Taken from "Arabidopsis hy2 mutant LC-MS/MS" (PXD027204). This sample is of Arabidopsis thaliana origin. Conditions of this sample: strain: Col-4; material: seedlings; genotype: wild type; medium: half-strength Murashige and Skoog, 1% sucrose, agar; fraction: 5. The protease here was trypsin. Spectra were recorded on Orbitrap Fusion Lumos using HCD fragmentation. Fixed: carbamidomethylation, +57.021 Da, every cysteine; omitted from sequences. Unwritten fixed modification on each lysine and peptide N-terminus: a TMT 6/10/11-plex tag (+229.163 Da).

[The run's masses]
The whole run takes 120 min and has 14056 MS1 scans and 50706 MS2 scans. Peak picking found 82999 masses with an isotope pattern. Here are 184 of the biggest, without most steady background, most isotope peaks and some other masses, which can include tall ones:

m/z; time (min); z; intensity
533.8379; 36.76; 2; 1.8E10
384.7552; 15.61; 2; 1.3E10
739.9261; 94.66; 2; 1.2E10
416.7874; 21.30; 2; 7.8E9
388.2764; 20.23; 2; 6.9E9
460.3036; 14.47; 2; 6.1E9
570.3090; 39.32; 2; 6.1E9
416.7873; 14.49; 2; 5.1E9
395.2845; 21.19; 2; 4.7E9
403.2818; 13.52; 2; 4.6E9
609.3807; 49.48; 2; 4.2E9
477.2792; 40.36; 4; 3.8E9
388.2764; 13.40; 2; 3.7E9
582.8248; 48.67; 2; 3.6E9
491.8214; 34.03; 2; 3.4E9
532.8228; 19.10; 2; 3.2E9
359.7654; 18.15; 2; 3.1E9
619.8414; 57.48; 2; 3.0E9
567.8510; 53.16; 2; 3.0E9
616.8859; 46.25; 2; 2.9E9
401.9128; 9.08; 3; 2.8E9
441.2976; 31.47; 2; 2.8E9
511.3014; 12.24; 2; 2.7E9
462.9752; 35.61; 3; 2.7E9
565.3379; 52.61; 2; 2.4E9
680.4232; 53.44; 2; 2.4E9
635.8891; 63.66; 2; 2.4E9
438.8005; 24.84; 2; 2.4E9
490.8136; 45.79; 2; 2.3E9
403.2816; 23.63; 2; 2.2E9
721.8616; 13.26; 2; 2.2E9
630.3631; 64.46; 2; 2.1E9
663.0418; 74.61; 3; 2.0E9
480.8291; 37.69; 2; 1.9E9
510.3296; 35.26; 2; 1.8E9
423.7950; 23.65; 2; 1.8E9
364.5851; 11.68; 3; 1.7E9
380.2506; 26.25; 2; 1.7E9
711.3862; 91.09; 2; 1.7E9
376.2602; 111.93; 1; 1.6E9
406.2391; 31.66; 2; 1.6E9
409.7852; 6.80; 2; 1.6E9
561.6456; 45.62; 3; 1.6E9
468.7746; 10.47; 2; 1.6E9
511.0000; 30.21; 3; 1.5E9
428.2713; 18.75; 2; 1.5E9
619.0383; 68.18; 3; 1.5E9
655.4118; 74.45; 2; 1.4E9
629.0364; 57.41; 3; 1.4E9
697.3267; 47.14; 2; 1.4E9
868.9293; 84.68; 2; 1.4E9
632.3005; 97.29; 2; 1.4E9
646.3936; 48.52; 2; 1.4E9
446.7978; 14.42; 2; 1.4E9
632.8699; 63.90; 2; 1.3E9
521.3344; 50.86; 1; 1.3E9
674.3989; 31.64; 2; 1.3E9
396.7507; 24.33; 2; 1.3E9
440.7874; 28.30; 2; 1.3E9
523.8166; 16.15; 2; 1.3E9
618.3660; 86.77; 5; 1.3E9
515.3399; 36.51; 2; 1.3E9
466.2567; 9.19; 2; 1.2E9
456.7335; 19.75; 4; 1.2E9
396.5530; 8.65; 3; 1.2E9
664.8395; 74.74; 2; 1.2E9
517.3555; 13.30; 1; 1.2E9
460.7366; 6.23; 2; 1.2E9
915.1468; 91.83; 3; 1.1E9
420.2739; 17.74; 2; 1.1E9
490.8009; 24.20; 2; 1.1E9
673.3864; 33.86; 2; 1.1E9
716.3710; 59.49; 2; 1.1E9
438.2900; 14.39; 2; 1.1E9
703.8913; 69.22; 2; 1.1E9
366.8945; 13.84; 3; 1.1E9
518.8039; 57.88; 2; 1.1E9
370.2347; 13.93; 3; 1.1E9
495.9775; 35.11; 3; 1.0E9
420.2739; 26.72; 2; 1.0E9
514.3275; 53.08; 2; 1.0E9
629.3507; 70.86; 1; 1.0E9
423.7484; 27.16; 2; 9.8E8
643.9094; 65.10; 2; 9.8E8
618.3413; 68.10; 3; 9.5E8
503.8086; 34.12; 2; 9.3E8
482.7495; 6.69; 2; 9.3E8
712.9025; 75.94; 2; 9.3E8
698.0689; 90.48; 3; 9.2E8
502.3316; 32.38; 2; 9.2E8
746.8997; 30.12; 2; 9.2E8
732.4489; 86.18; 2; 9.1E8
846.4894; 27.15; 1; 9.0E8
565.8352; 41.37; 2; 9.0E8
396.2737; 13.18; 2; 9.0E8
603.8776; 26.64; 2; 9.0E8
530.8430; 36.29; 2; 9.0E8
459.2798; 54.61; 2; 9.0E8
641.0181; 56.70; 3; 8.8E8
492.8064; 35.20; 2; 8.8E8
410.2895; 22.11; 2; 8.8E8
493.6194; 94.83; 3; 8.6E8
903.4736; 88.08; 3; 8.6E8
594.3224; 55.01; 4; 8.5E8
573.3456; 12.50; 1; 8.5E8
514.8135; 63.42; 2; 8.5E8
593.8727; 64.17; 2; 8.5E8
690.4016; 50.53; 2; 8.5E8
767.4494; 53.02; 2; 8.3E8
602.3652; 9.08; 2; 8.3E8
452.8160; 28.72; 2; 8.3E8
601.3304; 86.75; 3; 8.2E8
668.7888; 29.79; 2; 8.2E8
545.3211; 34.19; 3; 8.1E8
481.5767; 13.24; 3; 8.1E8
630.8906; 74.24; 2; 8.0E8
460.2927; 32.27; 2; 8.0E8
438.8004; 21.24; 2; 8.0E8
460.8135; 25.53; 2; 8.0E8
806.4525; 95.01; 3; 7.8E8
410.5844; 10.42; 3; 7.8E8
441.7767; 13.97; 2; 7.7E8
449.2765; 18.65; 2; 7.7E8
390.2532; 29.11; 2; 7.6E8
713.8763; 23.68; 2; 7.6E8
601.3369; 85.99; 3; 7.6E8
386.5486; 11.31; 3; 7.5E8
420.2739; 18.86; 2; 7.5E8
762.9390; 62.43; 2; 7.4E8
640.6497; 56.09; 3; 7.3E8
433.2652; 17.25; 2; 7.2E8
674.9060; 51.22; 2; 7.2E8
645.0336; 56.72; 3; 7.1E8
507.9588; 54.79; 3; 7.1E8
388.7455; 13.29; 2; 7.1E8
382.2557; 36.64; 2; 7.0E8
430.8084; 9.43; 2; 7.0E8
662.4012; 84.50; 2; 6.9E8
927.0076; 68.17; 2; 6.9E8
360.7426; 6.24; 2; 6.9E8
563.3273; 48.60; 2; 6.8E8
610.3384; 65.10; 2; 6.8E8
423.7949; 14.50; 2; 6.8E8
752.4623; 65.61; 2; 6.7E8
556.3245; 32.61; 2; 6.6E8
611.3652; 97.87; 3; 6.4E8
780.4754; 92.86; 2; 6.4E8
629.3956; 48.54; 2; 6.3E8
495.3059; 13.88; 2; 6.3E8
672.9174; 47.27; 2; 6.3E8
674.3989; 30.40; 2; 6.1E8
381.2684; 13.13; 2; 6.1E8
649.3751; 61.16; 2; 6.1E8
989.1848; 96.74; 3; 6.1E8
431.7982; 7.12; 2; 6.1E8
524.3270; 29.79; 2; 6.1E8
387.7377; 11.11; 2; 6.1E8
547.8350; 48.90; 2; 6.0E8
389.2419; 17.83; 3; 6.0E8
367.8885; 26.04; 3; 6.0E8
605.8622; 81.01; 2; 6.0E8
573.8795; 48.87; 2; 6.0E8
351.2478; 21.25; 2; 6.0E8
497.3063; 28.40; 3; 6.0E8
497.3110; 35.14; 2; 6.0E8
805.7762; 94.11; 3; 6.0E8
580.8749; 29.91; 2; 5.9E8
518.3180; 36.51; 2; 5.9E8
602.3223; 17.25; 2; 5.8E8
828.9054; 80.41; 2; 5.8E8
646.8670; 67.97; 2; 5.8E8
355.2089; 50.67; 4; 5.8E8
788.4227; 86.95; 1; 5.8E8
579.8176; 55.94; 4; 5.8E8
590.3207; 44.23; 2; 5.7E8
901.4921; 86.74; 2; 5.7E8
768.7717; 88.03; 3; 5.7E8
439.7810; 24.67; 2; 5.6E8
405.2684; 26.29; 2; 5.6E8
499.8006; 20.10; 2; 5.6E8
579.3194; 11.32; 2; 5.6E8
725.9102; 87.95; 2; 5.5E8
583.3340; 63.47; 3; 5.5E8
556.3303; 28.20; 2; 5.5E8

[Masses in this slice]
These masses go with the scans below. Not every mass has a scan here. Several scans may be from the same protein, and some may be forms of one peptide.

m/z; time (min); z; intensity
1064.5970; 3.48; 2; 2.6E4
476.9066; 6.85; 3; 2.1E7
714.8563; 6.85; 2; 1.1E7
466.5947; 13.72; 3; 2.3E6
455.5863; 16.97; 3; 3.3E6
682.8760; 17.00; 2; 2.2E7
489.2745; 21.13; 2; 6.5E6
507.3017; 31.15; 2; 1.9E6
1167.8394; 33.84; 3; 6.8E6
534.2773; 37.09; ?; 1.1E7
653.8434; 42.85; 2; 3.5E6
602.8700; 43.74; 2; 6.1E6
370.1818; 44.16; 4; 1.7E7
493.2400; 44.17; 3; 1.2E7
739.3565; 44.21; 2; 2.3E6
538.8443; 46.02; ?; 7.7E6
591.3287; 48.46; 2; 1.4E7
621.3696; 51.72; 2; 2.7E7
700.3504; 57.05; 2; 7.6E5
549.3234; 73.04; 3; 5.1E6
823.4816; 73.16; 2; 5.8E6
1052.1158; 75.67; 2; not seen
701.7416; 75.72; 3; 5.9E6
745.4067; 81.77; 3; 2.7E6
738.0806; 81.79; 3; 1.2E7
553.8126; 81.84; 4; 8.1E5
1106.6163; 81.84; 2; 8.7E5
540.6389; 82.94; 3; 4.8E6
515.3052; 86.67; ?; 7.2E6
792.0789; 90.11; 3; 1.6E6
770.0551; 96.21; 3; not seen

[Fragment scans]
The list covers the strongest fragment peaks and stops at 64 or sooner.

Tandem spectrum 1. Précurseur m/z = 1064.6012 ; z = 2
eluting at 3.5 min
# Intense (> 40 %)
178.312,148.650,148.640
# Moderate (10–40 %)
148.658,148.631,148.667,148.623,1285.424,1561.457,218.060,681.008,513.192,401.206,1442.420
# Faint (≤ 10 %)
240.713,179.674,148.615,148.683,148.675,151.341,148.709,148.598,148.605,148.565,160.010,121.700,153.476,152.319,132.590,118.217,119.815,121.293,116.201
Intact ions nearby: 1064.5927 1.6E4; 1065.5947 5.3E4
Fragment assignments: none made
Putative peptide: unidentified

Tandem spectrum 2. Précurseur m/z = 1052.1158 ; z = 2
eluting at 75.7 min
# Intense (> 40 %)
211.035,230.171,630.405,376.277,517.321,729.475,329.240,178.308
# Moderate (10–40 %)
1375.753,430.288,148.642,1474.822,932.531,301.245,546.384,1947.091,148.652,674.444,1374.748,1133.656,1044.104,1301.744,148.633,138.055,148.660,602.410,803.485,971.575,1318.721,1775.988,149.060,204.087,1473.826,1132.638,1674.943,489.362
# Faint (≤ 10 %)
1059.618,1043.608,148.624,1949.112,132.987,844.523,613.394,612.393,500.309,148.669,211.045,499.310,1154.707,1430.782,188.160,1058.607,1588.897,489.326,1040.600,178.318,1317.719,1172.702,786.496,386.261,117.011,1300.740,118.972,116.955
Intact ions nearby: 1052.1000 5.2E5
Fragment assignments: 230.171 intact tag | 630.405 b4 | 376.277 y1 | 517.321 b3 | 729.475 b5 | 329.240 b1 | 430.288 b2 | 932.531 y6 | 301.245 a1 | 546.384 y3 | 674.444 y4 | 1374.748 y11 | 1044.104 parent-17^2 isotope | 602.410 a4 | 803.485 y5 | 971.575 b8 | 1473.826 y12 | 1132.638 y8 | 489.362 y2 | 1059.618 b9 isotope | 1043.608 parent-17^2 | 612.393 b4-18 | 499.310 b3-18 | 1058.607 b9 | 489.326 a3 | 1040.600 b9-18 | 1317.719 y10 | 786.496 b6 | 1300.740 b11
Putative peptide: VTSIVGGQSIEEQGLK (confidence 90%)

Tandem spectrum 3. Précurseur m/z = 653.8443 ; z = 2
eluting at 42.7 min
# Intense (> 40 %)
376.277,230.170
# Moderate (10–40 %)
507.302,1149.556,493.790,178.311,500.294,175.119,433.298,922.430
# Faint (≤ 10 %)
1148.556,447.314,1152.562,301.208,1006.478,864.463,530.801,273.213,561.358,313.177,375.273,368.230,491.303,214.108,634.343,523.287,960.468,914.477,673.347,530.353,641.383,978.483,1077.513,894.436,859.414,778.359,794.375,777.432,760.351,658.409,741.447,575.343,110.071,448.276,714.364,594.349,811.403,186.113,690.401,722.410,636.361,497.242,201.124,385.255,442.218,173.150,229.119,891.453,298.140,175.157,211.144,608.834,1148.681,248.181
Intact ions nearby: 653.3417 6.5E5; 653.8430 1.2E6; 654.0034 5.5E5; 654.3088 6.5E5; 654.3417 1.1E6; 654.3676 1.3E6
Fragment assignments: 230.170 intact tag | 175.119 y1 | 922.430 b6 | 301.208 b1 | 1006.478 y8 | 273.213 a1 | 368.230 y3-17 | 634.343 b4 | 673.347 y5 | 894.436 a6 | 859.414 y7 | 794.375 b5 | 448.276 b2 | 385.255 y3
Putative peptide: AFGECQPLR (confidence 90%)

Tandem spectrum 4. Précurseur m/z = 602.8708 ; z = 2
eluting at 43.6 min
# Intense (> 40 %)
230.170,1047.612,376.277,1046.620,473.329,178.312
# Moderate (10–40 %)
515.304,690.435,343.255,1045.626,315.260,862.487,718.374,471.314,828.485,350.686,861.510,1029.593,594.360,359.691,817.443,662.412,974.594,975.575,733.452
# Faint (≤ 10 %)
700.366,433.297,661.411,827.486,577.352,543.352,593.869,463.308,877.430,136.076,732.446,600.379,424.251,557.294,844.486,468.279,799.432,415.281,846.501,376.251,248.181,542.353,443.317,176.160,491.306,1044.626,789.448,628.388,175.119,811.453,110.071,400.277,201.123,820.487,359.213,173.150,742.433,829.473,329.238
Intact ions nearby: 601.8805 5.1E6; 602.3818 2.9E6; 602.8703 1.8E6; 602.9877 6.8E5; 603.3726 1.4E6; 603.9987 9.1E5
Fragment assignments: 230.170 intact tag | 376.277 y1 | 515.304 b3 | 690.435 y4 | 343.255 b1 | 315.260 a1 | 862.487 y6 | 594.360 parent-17^2 | 577.352 y3 | 593.869 parent-18^2 | 463.308 y2 | 628.388 b4 | 811.453 b6-18 | 400.277 b2 | 742.433 b5
Putative peptide: LGDINSK (confidence 99%)
Probable second peptide in the scan: LQAGIDK/2 at m/z 601.88, with 471.314 b2 | 491.306 y2 | 542.353 b3 | 661.411 y4 | 732.446 y5 | 827.486 b6

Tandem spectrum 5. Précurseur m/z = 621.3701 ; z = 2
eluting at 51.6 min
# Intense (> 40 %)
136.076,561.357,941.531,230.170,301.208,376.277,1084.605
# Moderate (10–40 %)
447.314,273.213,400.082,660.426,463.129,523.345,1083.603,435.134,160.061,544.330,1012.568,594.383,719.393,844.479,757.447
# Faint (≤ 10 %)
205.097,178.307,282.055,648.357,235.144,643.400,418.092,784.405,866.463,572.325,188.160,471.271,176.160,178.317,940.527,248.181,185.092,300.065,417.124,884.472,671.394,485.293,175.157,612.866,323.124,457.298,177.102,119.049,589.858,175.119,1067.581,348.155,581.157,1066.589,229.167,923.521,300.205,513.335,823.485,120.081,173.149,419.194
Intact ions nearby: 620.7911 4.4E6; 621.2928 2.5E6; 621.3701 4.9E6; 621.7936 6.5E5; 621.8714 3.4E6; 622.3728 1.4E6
Fragment assignments: 136.076 imm(Y) | 941.531 y6 | 230.170 intact tag | 301.208 b1 | 376.277 y1 | 273.213 a1 | 523.345 y2 | 594.383 y3 | 719.393 b5 | 844.479 y5 | 757.447 y4 | 648.357 b4 | 866.463 b6 | 471.271 y6^2 | 185.092 internal-PS | 485.293 b3 | 457.298 a3 | 348.155 internal-PSY | 923.521 y6-18 | 120.081 imm(F) | 419.194 internal-PSYA
Putative peptide: APSYAFK (confidence 99%)

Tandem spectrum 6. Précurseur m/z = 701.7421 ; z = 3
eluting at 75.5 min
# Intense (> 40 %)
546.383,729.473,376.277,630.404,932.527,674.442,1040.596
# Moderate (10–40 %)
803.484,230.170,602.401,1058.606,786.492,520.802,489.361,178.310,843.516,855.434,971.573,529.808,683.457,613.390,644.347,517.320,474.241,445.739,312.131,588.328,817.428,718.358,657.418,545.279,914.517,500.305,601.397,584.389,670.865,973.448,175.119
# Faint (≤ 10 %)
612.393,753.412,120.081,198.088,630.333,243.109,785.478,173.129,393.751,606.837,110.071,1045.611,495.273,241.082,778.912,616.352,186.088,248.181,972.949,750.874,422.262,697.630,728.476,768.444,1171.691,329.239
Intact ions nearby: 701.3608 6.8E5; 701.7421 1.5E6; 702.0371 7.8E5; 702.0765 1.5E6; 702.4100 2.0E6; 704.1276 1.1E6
The same neutral mass as scan 2, in a different charge state and at about the same time. Recurring here: scan 2's b8, b9, y1, y2, y3, y4, y5 and y6.
Fragment assignments: 546.383 y3 | 729.473 b5 | 376.277 y1 | 630.404 b4 | 932.527 y6 | 674.442 y4 | 1040.596 b9-18 | 803.484 y5 | 230.170 intact tag | 1058.606 b9 | 786.492 b6 | 489.361 y2 | 843.516 b7 | 971.573 b8 | 517.320 b3 | 657.418 y4-17 | 914.517 y6-18 | 612.393 b4-18 | 243.109 internal-GGQ | 785.478 y5-18 | 1045.611 y7 | 186.088 internal-GQ | 1171.691 b10 | 329.239 b1
Putative peptide: VTSIVGGQSIEEQGLK (confidence 99%)

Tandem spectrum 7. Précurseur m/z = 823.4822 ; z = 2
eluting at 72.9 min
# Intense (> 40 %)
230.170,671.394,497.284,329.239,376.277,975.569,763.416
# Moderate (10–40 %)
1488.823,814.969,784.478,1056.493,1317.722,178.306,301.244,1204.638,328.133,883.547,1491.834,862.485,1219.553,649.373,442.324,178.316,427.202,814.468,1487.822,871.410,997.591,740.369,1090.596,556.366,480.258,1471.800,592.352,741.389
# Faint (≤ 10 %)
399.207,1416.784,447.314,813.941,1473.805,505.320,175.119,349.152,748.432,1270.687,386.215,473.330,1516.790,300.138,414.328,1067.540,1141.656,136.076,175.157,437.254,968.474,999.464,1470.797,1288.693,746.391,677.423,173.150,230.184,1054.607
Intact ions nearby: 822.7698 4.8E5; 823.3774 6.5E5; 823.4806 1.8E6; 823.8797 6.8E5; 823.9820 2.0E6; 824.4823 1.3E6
Fragment assignments: 230.170 intact tag | 671.394 b4 | 329.239 b1 | 376.277 y1 | 975.569 y7 | 763.416 y5 | 814.969 parent-17^2 | 784.478 b5 | 1317.722 y10 | 301.244 a1 | 1204.638 y9 | 883.547 b6 | 862.485 y6 | 649.373 y4 | 442.324 b2 | 814.468 parent-18^2 | 997.591 b7 | 1090.596 y8 | 556.366 b3 | 592.352 y3 | 505.320 y2 | 1270.687 b10 | 414.328 a2 | 746.391 y5-17 | 1054.607 b8
Putative peptide: VINDLVNGSEK (confidence 99%)

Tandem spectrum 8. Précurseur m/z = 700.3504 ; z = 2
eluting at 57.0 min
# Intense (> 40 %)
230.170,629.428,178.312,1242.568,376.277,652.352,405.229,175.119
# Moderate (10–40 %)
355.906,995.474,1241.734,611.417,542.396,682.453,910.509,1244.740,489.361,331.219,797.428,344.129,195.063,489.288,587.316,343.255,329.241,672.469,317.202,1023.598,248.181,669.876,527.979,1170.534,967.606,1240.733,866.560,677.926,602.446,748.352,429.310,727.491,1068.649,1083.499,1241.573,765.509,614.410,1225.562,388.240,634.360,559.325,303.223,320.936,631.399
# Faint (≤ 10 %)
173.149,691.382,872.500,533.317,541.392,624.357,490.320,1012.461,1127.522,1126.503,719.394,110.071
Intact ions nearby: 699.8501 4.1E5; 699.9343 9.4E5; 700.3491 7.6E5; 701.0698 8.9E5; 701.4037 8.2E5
Fragment assignments: 230.170 intact tag | 652.352 b4 | 405.229 y3 | 175.119 y1 | 995.474 b7 | 489.288 b3 | 317.202 b1 | 748.352 y6 | 1083.499 y9 | 388.240 b2 | 624.357 a4 | 1012.461 y8 | 1126.503 b8
Putative peptide: SATYPMDMVR (confidence 99%)

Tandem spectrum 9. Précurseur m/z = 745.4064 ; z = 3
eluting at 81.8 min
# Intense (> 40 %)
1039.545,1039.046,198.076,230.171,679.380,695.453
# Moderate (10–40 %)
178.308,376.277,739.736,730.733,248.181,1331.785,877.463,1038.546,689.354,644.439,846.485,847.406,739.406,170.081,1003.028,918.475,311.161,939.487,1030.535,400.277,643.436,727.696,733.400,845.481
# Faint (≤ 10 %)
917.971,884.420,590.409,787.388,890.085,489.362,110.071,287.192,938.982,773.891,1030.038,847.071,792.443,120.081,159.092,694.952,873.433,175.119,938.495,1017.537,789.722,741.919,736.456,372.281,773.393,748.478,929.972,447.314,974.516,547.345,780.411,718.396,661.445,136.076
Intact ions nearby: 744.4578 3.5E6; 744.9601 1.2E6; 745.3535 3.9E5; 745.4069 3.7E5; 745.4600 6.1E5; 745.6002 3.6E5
Fragment assignments: none made
Putative peptide: no confident match

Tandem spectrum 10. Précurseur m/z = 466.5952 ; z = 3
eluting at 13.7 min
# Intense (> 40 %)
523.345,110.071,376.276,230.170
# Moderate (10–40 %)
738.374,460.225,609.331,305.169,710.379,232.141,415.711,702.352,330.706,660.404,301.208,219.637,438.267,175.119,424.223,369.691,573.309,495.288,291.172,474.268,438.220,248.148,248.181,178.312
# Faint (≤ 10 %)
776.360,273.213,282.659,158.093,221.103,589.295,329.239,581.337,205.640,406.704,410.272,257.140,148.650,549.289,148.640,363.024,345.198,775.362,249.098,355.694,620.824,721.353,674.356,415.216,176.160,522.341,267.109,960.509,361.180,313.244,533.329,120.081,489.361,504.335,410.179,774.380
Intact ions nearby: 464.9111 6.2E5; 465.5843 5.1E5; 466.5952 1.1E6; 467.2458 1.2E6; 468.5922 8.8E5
Fragment assignments: 523.345 y2 | 110.071 imm(H) | 376.276 y1 | 230.170 intact tag | 738.374 b5 | 609.331 b4 | 305.169 b4^2 | 710.379 a5 | 330.706 y3^2 | 660.404 y3 | 301.208 b1 | 219.637 b2^2 | 438.267 b2 | 369.691 b5^2 | 495.288 b3 | 438.220 b6^2 | 248.148 b3^2 | 273.213 a1 | 581.337 a4 | 410.272 a2 | 549.289 y7^2 | 249.098 internal-EH-18 | 721.353 b5-17 | 267.109 internal-EH | 960.509 y6 | 361.180 b5-17^2 | 120.081 imm(F)
Putative peptide: AHGNEHFK (confidence 99%)

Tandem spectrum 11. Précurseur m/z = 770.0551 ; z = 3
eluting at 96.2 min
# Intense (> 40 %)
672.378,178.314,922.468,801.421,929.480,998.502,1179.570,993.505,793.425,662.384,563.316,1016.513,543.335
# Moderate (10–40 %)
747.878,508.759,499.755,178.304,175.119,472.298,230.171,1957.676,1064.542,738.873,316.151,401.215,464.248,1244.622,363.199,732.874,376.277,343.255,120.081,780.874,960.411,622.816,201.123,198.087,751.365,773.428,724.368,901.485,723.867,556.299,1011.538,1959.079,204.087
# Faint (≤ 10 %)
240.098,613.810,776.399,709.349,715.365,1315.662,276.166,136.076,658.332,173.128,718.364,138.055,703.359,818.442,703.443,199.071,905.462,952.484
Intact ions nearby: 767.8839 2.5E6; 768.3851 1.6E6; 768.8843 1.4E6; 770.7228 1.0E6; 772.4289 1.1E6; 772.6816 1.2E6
Fragment assignments: 672.378 b4 | 922.468 y8 | 801.421 b5 | 929.480 b6 | 998.502 b7-18 | 1179.570 y11 | 993.505 y9 | 793.425 y7 | 662.384 y6 | 563.316 y5 | 1016.513 b7 | 543.335 b3 | 175.119 y1 | 472.298 b2 | 230.171 intact tag | 1064.542 y10 | 316.151 internal-SLD | 464.248 y4 | 1244.622 b9 | 363.199 y3 | 343.255 b1 | 201.123 internal-SL | 773.428 a5 | 901.485 a6 | 776.399 y7-17 | 1315.662 b10 | 276.166 y2 | 173.128 internal-SL-28
Putative peptide: IEAEEQSLDAAEMVVTSTR (confidence 99%)

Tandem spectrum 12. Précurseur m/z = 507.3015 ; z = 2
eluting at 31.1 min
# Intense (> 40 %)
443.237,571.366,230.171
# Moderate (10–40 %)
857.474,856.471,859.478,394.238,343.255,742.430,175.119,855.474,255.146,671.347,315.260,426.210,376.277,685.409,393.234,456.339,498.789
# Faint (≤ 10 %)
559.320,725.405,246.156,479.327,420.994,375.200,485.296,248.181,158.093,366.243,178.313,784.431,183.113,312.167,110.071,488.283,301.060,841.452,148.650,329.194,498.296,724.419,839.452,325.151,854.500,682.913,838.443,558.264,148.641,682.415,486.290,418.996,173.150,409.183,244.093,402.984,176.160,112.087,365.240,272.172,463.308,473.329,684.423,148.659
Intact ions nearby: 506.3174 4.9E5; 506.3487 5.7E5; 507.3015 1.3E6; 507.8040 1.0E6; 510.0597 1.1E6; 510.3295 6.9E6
Fragment assignments: 443.237 y4 | 571.366 b3 | 230.171 intact tag | 343.255 b1 | 742.430 b5 | 175.119 y1 | 255.146 y2-17 | 671.347 y6 | 315.260 a1 | 426.210 y4-17 | 685.409 b4 | 456.339 b2 | 498.789 parent-17^2 | 725.405 b5-17 | 158.093 y1-17 | 312.167 y3-17 | 329.194 y3 | 498.296 parent-18^2 | 724.419 b5-18 | 558.264 y5 | 112.087 imm(R-17) | 272.172 y2
Putative peptide: ILDNGPR (confidence 99%)

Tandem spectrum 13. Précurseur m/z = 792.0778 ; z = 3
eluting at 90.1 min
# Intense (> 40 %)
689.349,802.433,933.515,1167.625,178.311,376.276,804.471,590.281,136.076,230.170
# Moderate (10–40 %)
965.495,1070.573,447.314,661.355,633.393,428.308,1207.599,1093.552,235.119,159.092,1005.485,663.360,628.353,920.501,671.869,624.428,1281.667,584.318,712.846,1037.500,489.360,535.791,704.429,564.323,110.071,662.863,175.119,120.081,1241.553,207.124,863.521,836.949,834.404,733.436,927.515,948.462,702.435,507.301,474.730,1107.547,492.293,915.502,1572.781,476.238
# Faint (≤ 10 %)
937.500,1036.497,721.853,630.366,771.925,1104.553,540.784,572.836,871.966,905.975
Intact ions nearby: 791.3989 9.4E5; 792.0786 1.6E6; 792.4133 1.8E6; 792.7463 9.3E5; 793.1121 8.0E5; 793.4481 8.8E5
Fragment assignments: 689.349 b4 | 802.433 b5 | 933.515 y8 | 1167.625 y10 | 804.471 y7 | 590.281 b3 | 136.076 imm(Y) | 230.170 intact tag | 965.495 b6 | 1070.573 y9 | 661.355 a4 | 1207.599 b8 | 1093.552 b7 | 235.119 internal-PH | 1281.667 y11 | 584.318 y10^2 | 712.846 b10-17^2 | 535.791 y9^2 | 110.071 imm(H) | 175.119 y1 | 120.081 imm(F) | 207.124 internal-PH-28 | 733.436 y6 | 948.462 b6-17 | 492.293 y4 | 915.502 y8-18 | 1572.781 y13 | 476.238 b2 | 937.500 a6
Putative peptide: DMNVLYQNPHEAQLLFGR (confidence 99%)

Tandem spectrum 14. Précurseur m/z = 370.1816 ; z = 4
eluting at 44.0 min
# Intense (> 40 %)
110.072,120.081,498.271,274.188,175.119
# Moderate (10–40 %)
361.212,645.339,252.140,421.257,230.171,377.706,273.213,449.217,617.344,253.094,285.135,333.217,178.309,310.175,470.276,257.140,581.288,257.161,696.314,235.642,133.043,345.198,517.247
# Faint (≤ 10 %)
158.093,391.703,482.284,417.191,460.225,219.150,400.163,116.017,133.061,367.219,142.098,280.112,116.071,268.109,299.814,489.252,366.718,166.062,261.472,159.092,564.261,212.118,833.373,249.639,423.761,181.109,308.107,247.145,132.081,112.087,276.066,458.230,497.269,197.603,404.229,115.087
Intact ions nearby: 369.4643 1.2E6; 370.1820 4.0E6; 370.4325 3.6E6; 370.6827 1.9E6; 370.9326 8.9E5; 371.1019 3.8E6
Fragment assignments: 110.072 imm(H) | 120.081 imm(F) | 498.271 b2 | 274.188 y2 | 175.119 y1 | 361.212 b1 | 645.339 b3 | 421.257 y3 | 230.171 intact tag | 449.217 b5^2 | 617.344 a3 | 253.094 internal-HD | 285.135 internal-HF | 333.217 a1 | 470.276 a2 | 257.140 internal-HF-28 | 581.288 y4 | 257.161 y2-17 | 696.314 y5 | 133.043 imm(C(cam)) | 158.093 y1-17 | 391.703 b4^2 | 417.191 y6^2 | 219.150 internal-FV-28 | 400.163 internal-FHD | 280.112 internal-CF-28 | 299.814 b5^3 | 261.472 b4^3 | 564.261 y4-17 | 833.373 y6 | 249.639 b2^2 | 308.107 internal-CF | 247.145 internal-FV | 112.087 imm(R-17) | 276.066 internal-DC | 404.229 y3-17
Putative peptide: MHFHDCFVR (confidence 99%)

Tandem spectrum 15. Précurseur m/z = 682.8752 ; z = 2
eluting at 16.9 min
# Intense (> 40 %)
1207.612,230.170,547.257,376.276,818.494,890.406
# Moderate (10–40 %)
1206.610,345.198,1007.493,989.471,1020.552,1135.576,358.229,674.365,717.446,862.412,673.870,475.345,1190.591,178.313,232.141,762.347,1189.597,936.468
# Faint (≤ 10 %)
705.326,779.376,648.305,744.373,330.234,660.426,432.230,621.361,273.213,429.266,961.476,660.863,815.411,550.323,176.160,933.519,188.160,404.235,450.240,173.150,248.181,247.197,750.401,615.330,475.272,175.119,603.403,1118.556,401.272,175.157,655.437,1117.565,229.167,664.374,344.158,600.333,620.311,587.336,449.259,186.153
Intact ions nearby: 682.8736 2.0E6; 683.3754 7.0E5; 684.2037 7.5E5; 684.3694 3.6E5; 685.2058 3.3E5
Fragment assignments: 230.170 intact tag | 547.257 b3 | 376.276 y1 | 818.494 y6 | 890.406 b7 | 345.198 b1 | 989.471 b8 | 1020.552 y8 | 674.365 parent-17^2 | 717.446 y5 | 862.412 a7 | 673.870 parent-18^2 | 475.345 y2 | 762.347 b6 | 705.326 b5 | 648.305 b4 | 660.426 y4 | 432.230 b2 | 961.476 a8 | 933.519 y7 | 404.235 a2 | 603.403 y3 | 344.158 internal-TGGQ | 620.311 a4
Putative peptide: DSDTGGQVK (confidence 99%)

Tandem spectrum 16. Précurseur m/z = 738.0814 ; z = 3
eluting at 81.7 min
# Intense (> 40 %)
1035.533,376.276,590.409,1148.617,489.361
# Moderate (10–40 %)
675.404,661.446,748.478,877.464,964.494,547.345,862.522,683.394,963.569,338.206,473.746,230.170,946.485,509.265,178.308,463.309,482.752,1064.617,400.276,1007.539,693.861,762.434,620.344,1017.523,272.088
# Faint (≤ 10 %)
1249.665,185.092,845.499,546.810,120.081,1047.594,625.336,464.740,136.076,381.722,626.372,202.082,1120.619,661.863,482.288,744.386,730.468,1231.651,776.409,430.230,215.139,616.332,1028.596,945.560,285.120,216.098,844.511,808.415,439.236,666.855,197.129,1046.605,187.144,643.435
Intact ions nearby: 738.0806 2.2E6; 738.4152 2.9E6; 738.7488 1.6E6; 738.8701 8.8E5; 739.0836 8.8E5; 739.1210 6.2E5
Fragment assignments: 1035.533 b8 | 376.276 y1 | 590.409 y3 | 1148.617 b9 | 489.361 y2 | 675.404 b4 | 661.446 y4 | 748.478 y5 | 877.464 b6 | 964.494 b7 | 547.345 b3 | 862.522 y6 | 963.569 y7 | 230.170 intact tag | 946.485 b7-18 | 1064.617 y8 | 400.276 b2 | 1007.539 a8 | 762.434 b5 | 1017.523 b8-18 | 1249.665 b10 | 845.499 y6-17 | 120.081 imm(F) | 1047.594 y8-17 | 202.082 internal-NS | 1120.619 a9 | 482.288 y7^2 | 730.468 y5-18 | 1231.651 b10-18 | 430.230 internal-LTTN | 215.139 internal-LT | 945.560 y7-18 | 216.098 internal-QS | 844.511 y6-18 | 197.129 internal-LT-18 | 1046.605 y8-18 | 187.144 internal-LT-28 | 643.435 y4-18
Putative peptide: GLFQSDSALTTNSATLK (confidence 99%)

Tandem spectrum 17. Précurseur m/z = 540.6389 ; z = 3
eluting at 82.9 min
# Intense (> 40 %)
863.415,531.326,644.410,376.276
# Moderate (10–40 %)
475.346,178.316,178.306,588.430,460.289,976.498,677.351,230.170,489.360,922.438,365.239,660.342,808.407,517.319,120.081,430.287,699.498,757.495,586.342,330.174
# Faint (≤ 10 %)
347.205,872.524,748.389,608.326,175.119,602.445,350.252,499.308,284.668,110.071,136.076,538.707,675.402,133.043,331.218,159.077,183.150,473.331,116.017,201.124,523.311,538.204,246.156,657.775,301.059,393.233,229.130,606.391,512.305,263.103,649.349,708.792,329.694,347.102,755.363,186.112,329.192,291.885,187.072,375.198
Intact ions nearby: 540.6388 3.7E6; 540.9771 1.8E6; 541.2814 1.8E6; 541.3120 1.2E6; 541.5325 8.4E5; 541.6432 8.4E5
Fragment assignments: 863.415 b6 | 531.326 y5 | 644.410 y6 | 460.289 y4 | 976.498 b7 | 677.351 b4 | 230.170 intact tag | 517.319 b3 | 430.287 b2 | 757.495 y7 | 330.174 y3-17 | 347.205 y3 | 872.524 y8 | 748.389 b5 | 175.119 y1 | 499.308 b3-18 | 133.043 imm(C(cam)) | 331.218 b1 | 159.077 internal-AD-28 | 246.156 y2 | 229.130 y2-17 | 347.102 internal-CAD | 329.192 y3-18 | 187.072 internal-AD
Putative peptide: TVSCADIIALTAR (confidence 99%)

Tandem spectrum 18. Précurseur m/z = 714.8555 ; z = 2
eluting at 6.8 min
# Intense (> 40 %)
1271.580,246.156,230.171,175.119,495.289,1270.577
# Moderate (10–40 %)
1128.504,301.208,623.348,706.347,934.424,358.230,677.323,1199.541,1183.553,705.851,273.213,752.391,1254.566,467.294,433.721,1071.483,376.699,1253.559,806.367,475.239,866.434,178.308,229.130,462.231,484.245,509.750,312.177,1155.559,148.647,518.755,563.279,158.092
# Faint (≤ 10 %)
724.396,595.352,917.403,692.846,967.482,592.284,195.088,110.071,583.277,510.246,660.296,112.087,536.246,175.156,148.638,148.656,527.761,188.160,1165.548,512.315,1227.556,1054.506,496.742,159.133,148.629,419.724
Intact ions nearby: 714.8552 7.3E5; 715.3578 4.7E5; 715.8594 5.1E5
Fragment assignments: 246.156 y2 | 230.171 intact tag | 175.119 y1 | 495.289 b3 | 1128.504 y10 | 301.208 b1 | 623.348 b4 | 706.347 parent-17^2 | 934.424 y8 | 358.230 b2 | 677.323 y6 | 1183.553 b9 | 705.851 parent-18^2 | 273.213 a1 | 752.391 b5 | 467.294 a3 | 433.721 b6^2 | 1071.483 y9 | 376.699 b5^2 | 806.367 y7 | 475.239 b7-18^2 | 866.434 b6 | 229.130 y2-17 | 462.231 y4 | 484.245 b7^2 | 1155.559 a9 | 518.755 b8-18^2 | 563.279 y5 | 158.092 y1-17 | 724.396 a5 | 595.352 a4 | 917.403 y8-17 | 967.482 b7 | 592.284 b9^2 | 195.088 internal-GH | 110.071 imm(H) | 583.277 b9-18^2 | 660.296 y6-17 | 112.087 imm(R-17) | 536.246 y9^2 | 527.761 b8^2 | 1165.548 b9-18 | 1054.506 b8
Putative peptide: AGHQENTSEAR (confidence 99%)

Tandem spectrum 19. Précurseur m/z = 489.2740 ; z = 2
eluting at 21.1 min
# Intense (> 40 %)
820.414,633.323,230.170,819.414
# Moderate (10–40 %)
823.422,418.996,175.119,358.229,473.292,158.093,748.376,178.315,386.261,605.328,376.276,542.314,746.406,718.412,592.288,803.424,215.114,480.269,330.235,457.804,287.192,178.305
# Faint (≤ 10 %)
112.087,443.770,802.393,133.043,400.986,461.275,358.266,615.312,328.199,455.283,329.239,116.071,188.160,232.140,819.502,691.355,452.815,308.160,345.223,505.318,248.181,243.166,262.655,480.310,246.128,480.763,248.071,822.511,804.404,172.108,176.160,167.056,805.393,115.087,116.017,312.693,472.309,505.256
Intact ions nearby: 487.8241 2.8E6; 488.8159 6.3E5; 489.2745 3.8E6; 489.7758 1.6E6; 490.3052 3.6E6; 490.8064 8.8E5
Fragment assignments: 633.323 b4 | 230.170 intact tag | 175.119 y1 | 473.292 b3 | 158.093 y1-17 | 386.261 b2 | 605.328 a4 | 746.406 b5 | 718.412 a5 | 592.288 y5 | 803.424 b6 | 215.114 y2-17 | 480.269 parent-18^2 | 287.192 b1 | 112.087 imm(R-17) | 133.043 imm(C(cam)) | 358.266 a2 | 615.312 b4-18 | 328.199 y3-17 | 455.283 b3-18 | 232.140 y2 | 691.355 y6 | 345.223 y3 | 480.763 parent-17^2 | 505.256 y4
Putative peptide: GVSCLGR (confidence 99%)

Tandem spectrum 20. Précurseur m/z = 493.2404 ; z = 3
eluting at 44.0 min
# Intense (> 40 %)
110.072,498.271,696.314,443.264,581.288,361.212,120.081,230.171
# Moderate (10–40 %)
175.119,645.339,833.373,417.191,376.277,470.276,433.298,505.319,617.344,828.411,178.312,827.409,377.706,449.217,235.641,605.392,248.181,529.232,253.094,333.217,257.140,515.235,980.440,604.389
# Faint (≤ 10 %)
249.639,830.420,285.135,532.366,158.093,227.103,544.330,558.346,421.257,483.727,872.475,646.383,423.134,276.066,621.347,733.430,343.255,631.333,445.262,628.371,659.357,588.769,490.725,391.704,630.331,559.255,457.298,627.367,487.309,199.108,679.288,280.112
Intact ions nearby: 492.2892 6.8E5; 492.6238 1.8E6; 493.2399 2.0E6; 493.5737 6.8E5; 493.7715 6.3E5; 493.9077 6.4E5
Same neutral mass as scan 14, in a different charge state and at about the same time. Recurring here: that scan's b4^2, b5^2, y1, y3, y4, y5, y6 and y6^2.
Fragment assignments: 110.072 imm(H) | 498.271 b2 | 696.314 y5 | 581.288 y4 | 361.212 b1 | 120.081 imm(F) | 230.171 intact tag | 175.119 y1 | 645.339 b3 | 833.373 y6 | 417.191 y6^2 | 470.276 a2 | 617.344 a3 | 449.217 b5^2 | 529.232 b6^2 | 253.094 internal-HD | 333.217 a1 | 257.140 internal-HF-28 | 980.440 y7 | 249.639 b2^2 | 285.135 internal-HF | 158.093 y1-17 | 421.257 y3 | 423.134 internal-DCF | 276.066 internal-DC | 490.725 y7^2 | 391.704 b4^2 | 559.255 y8^2 | 679.288 y5-17
Putative peptide: MHFHDCFVR (confidence 99%)
Probable second peptide in the scan: GGLTSPEVEK/3 at m/z 492.29, with 376.277 y1 | 457.298 b3 | 505.319 y2 | 558.346 b4 | 604.389 y3 | 733.430 y4

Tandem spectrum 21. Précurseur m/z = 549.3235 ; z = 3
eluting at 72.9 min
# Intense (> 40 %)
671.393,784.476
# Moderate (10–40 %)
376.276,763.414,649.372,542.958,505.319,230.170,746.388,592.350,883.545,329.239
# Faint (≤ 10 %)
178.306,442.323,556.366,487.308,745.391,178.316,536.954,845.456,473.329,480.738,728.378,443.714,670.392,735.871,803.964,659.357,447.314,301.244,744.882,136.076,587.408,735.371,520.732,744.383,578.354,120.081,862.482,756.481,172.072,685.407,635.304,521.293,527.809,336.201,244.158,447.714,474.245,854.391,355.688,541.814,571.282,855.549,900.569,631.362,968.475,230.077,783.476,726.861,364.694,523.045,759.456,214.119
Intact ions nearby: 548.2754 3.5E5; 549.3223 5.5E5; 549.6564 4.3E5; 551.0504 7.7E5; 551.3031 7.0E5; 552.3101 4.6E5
Same neutral mass as scan 7, in a different charge state and at about the same time. Recurring here: scan 7's b5, b6, y1, y2, y3, y4, y5 and y6.
Fragment assignments: 671.393 b4 | 784.476 b5 | 376.276 y1 | 763.414 y5 | 649.372 y4 | 505.319 y2 | 230.170 intact tag | 746.388 y5-17 | 592.350 y3 | 883.545 b6 | 329.239 b1 | 442.323 b2 | 556.366 b3 | 487.308 y2-18 | 845.456 y6-17 | 301.244 a1 | 862.482 y6 | 756.481 a5 | 172.072 internal-NG | 244.158 y2-18^2 | 855.549 a6 | 631.362 y4-18 | 230.077 internal-ND | 214.119 internal-VN
Putative peptide: VINDLVNGSEK (confidence 99%)

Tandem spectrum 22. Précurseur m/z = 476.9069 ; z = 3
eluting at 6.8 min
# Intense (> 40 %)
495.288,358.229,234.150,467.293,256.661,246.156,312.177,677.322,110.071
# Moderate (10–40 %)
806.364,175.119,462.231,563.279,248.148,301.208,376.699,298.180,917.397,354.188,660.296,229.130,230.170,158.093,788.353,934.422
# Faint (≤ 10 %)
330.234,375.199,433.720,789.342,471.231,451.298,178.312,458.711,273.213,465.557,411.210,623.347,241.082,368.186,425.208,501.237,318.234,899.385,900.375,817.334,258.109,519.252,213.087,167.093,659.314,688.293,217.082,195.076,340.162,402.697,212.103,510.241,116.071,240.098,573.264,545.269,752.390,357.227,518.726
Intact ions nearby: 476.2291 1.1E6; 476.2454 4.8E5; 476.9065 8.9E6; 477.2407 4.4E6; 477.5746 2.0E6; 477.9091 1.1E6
The same neutral mass as scan 18, in a different charge state and at about the same time. Recurring here: that scan's b6^2, y1, y2, y4, y5, y6, y7 and y8.
Fragment assignments: 495.288 b3 | 358.229 b2 | 467.293 a3 | 246.156 y2 | 312.177 b4^2 | 677.322 y6 | 110.071 imm(H) | 806.364 y7 | 175.119 y1 | 462.231 y4 | 563.279 y5 | 248.148 b3^2 | 301.208 b1 | 376.699 b5^2 | 917.397 y8-17 | 660.296 y6-17 | 229.130 y2-17 | 230.170 intact tag | 158.093 y1-17 | 788.353 y7-18 | 934.422 y8 | 330.234 a2 | 375.199 y3 | 433.720 b6^2 | 789.342 y7-17 | 471.231 parent-17^3 | 458.711 y8-18^2 | 273.213 a1 | 623.347 b4 | 368.186 b5-17^2 | 425.208 b6-17^2 | 258.109 internal-QE | 519.252 b8-17^2 | 659.314 y6-18 | 217.082 internal-SE | 240.098 internal-QE-18 | 545.269 y5-18 | 752.390 b5
Putative peptide: AGHQENTSEAR (confidence 99%)

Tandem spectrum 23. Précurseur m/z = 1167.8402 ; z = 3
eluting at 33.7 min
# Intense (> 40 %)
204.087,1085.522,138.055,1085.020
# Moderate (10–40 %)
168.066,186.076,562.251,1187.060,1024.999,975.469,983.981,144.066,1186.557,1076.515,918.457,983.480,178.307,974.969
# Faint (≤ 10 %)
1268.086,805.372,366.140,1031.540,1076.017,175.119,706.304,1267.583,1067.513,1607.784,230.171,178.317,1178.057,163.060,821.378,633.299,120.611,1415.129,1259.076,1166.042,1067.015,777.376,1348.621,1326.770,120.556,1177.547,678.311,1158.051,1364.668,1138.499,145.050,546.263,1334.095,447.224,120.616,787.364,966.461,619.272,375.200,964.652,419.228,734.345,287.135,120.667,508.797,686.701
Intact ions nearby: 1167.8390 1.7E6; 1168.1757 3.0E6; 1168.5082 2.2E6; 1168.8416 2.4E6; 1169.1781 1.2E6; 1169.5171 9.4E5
Fragment assignments: 204.087 ox HexNAc | 1085.522 Y1^2 isotope | 138.055 ox HexNAc fragment | 1085.020 Y1^2 | 168.066 ox HexNAc-2H2O | 186.076 ox HexNAc-H2O | 562.251 b3 | 1187.060 Y2^2 isotope | 983.981 Y0^2 isotope | 144.066 ox HexNAc fragment | 1186.557 Y2^2 | 918.457 b7 | 983.480 Y0^2 | 1268.086 Y3^2 isotope | 805.372 b6 | 366.140 ox HexHexNAc | 1031.540 b8 | 175.119 y1 | 706.304 b5 | 1267.583 Y3^2 | 230.171 intact tag | 821.378 y8 | 633.299 y6 | 777.376 a6 | 1348.621 Y4^2 | 678.311 a5 | 1158.051 Y1+Fuc^2 | 546.263 y5 | 447.224 b2 | 787.364 b6-18 | 619.272 b4 | 375.200 y3 | 419.228 a2 | 734.345 y7 | 287.135 y2-17
Putative peptide: GCDGSVLINSTSGNAER carrying about 1534 Da of N-glycan of unsettled composition, taking the precursor as the M+2 isotope peak (confidence 90%)

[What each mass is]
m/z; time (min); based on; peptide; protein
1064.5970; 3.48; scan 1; unlabelled; -
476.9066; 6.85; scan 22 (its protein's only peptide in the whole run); AGHQENTSEAR; PVA11 (rests on one peptide)
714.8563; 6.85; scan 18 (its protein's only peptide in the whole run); AGHQENTSEAR; PVA11 (rests on one peptide)
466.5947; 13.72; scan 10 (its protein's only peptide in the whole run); AHGNEHFK; CYP40 (rests on one peptide)
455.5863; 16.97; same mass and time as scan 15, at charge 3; DSDTGGQVK; SPS4 (or a close relative)
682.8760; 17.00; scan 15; DSDTGGQVK; SPS4 (or a close relative)
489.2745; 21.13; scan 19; GVSCLGR; SPS4 (or a close relative)
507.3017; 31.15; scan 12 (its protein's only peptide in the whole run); ILDNGPR; HEN4 (rests on one peptide)
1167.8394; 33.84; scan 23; GCDGSVLINSTSGNAER carrying about 1534 Da of N-glycan of unsettled composition, taking the precursor as the M+2 isotope peak; PER30 (or a close relative)
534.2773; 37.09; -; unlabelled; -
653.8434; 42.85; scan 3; AFGECQPLR; SPS4
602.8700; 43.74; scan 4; LGDINSK; SPS4
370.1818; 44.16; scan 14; MHFHDCFVR; PER30 (or a close relative)
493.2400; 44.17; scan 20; MHFHDCFVR; PER30 (or a close relative)
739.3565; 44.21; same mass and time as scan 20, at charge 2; MHFHDCFVR; PER30 (or a close relative)
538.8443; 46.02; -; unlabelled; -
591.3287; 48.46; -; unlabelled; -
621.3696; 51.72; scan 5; APSYAFK; ADNT1
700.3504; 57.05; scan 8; SATYPMDMVR; ADNT1
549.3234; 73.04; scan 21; VINDLVNGSEK; PER30
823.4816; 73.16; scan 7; VINDLVNGSEK; PER30
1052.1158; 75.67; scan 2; VTSIVGGQSIEEQGLK; RH21
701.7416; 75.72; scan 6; VTSIVGGQSIEEQGLK; RH21
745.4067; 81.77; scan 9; unlabelled; -
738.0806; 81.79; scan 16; GLFQSDSALTTNSATLK; PER30
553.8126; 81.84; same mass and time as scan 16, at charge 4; GLFQSDSALTTNSATLK; PER30
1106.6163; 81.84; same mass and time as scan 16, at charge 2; GLFQSDSALTTNSATLK; PER30
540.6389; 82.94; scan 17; TVSCADIIALTAR; PER30
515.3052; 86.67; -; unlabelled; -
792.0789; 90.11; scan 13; DMNVLYQNPHEAQLLFGR; RH21
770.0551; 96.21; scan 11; IEAEEQSLDAAEMVVTSTR; SPS4

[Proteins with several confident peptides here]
- Scans 2, 6 and 13: 2 peptides of DEAD-box ATP-dependent RNA helicase 21 (RH21, P93008). These scans cover residues 199-216 and 420-435 of its 733 residues.
- Scans 3, 4, 11, 15 and 19: 5 peptides of Sucrose-phosphate synthase 4 (SPS4, F4JLK2). These scans cover residues 35-41, 216-224, 391-409, 437-443 and 524-532 of its 1050 residues. 2 of the peptides could also come from a close relative.
- Scans 5 and 8: 2 peptides of Mitochondrial adenine nucleotide transporter ADNT1 (ADNT1, O04619). These scans cover residues 30-36 and 157-166 of its 352 residues.
- Scans 7, 14, 16, 17, 20, 21 and 23: 5 peptides of Peroxidase 30 (PER30, Q9LSY7). These scans cover residues 66-91, 119-131 and 267-294 of its 329 residues. 2 of the peptides could also come from a close relative.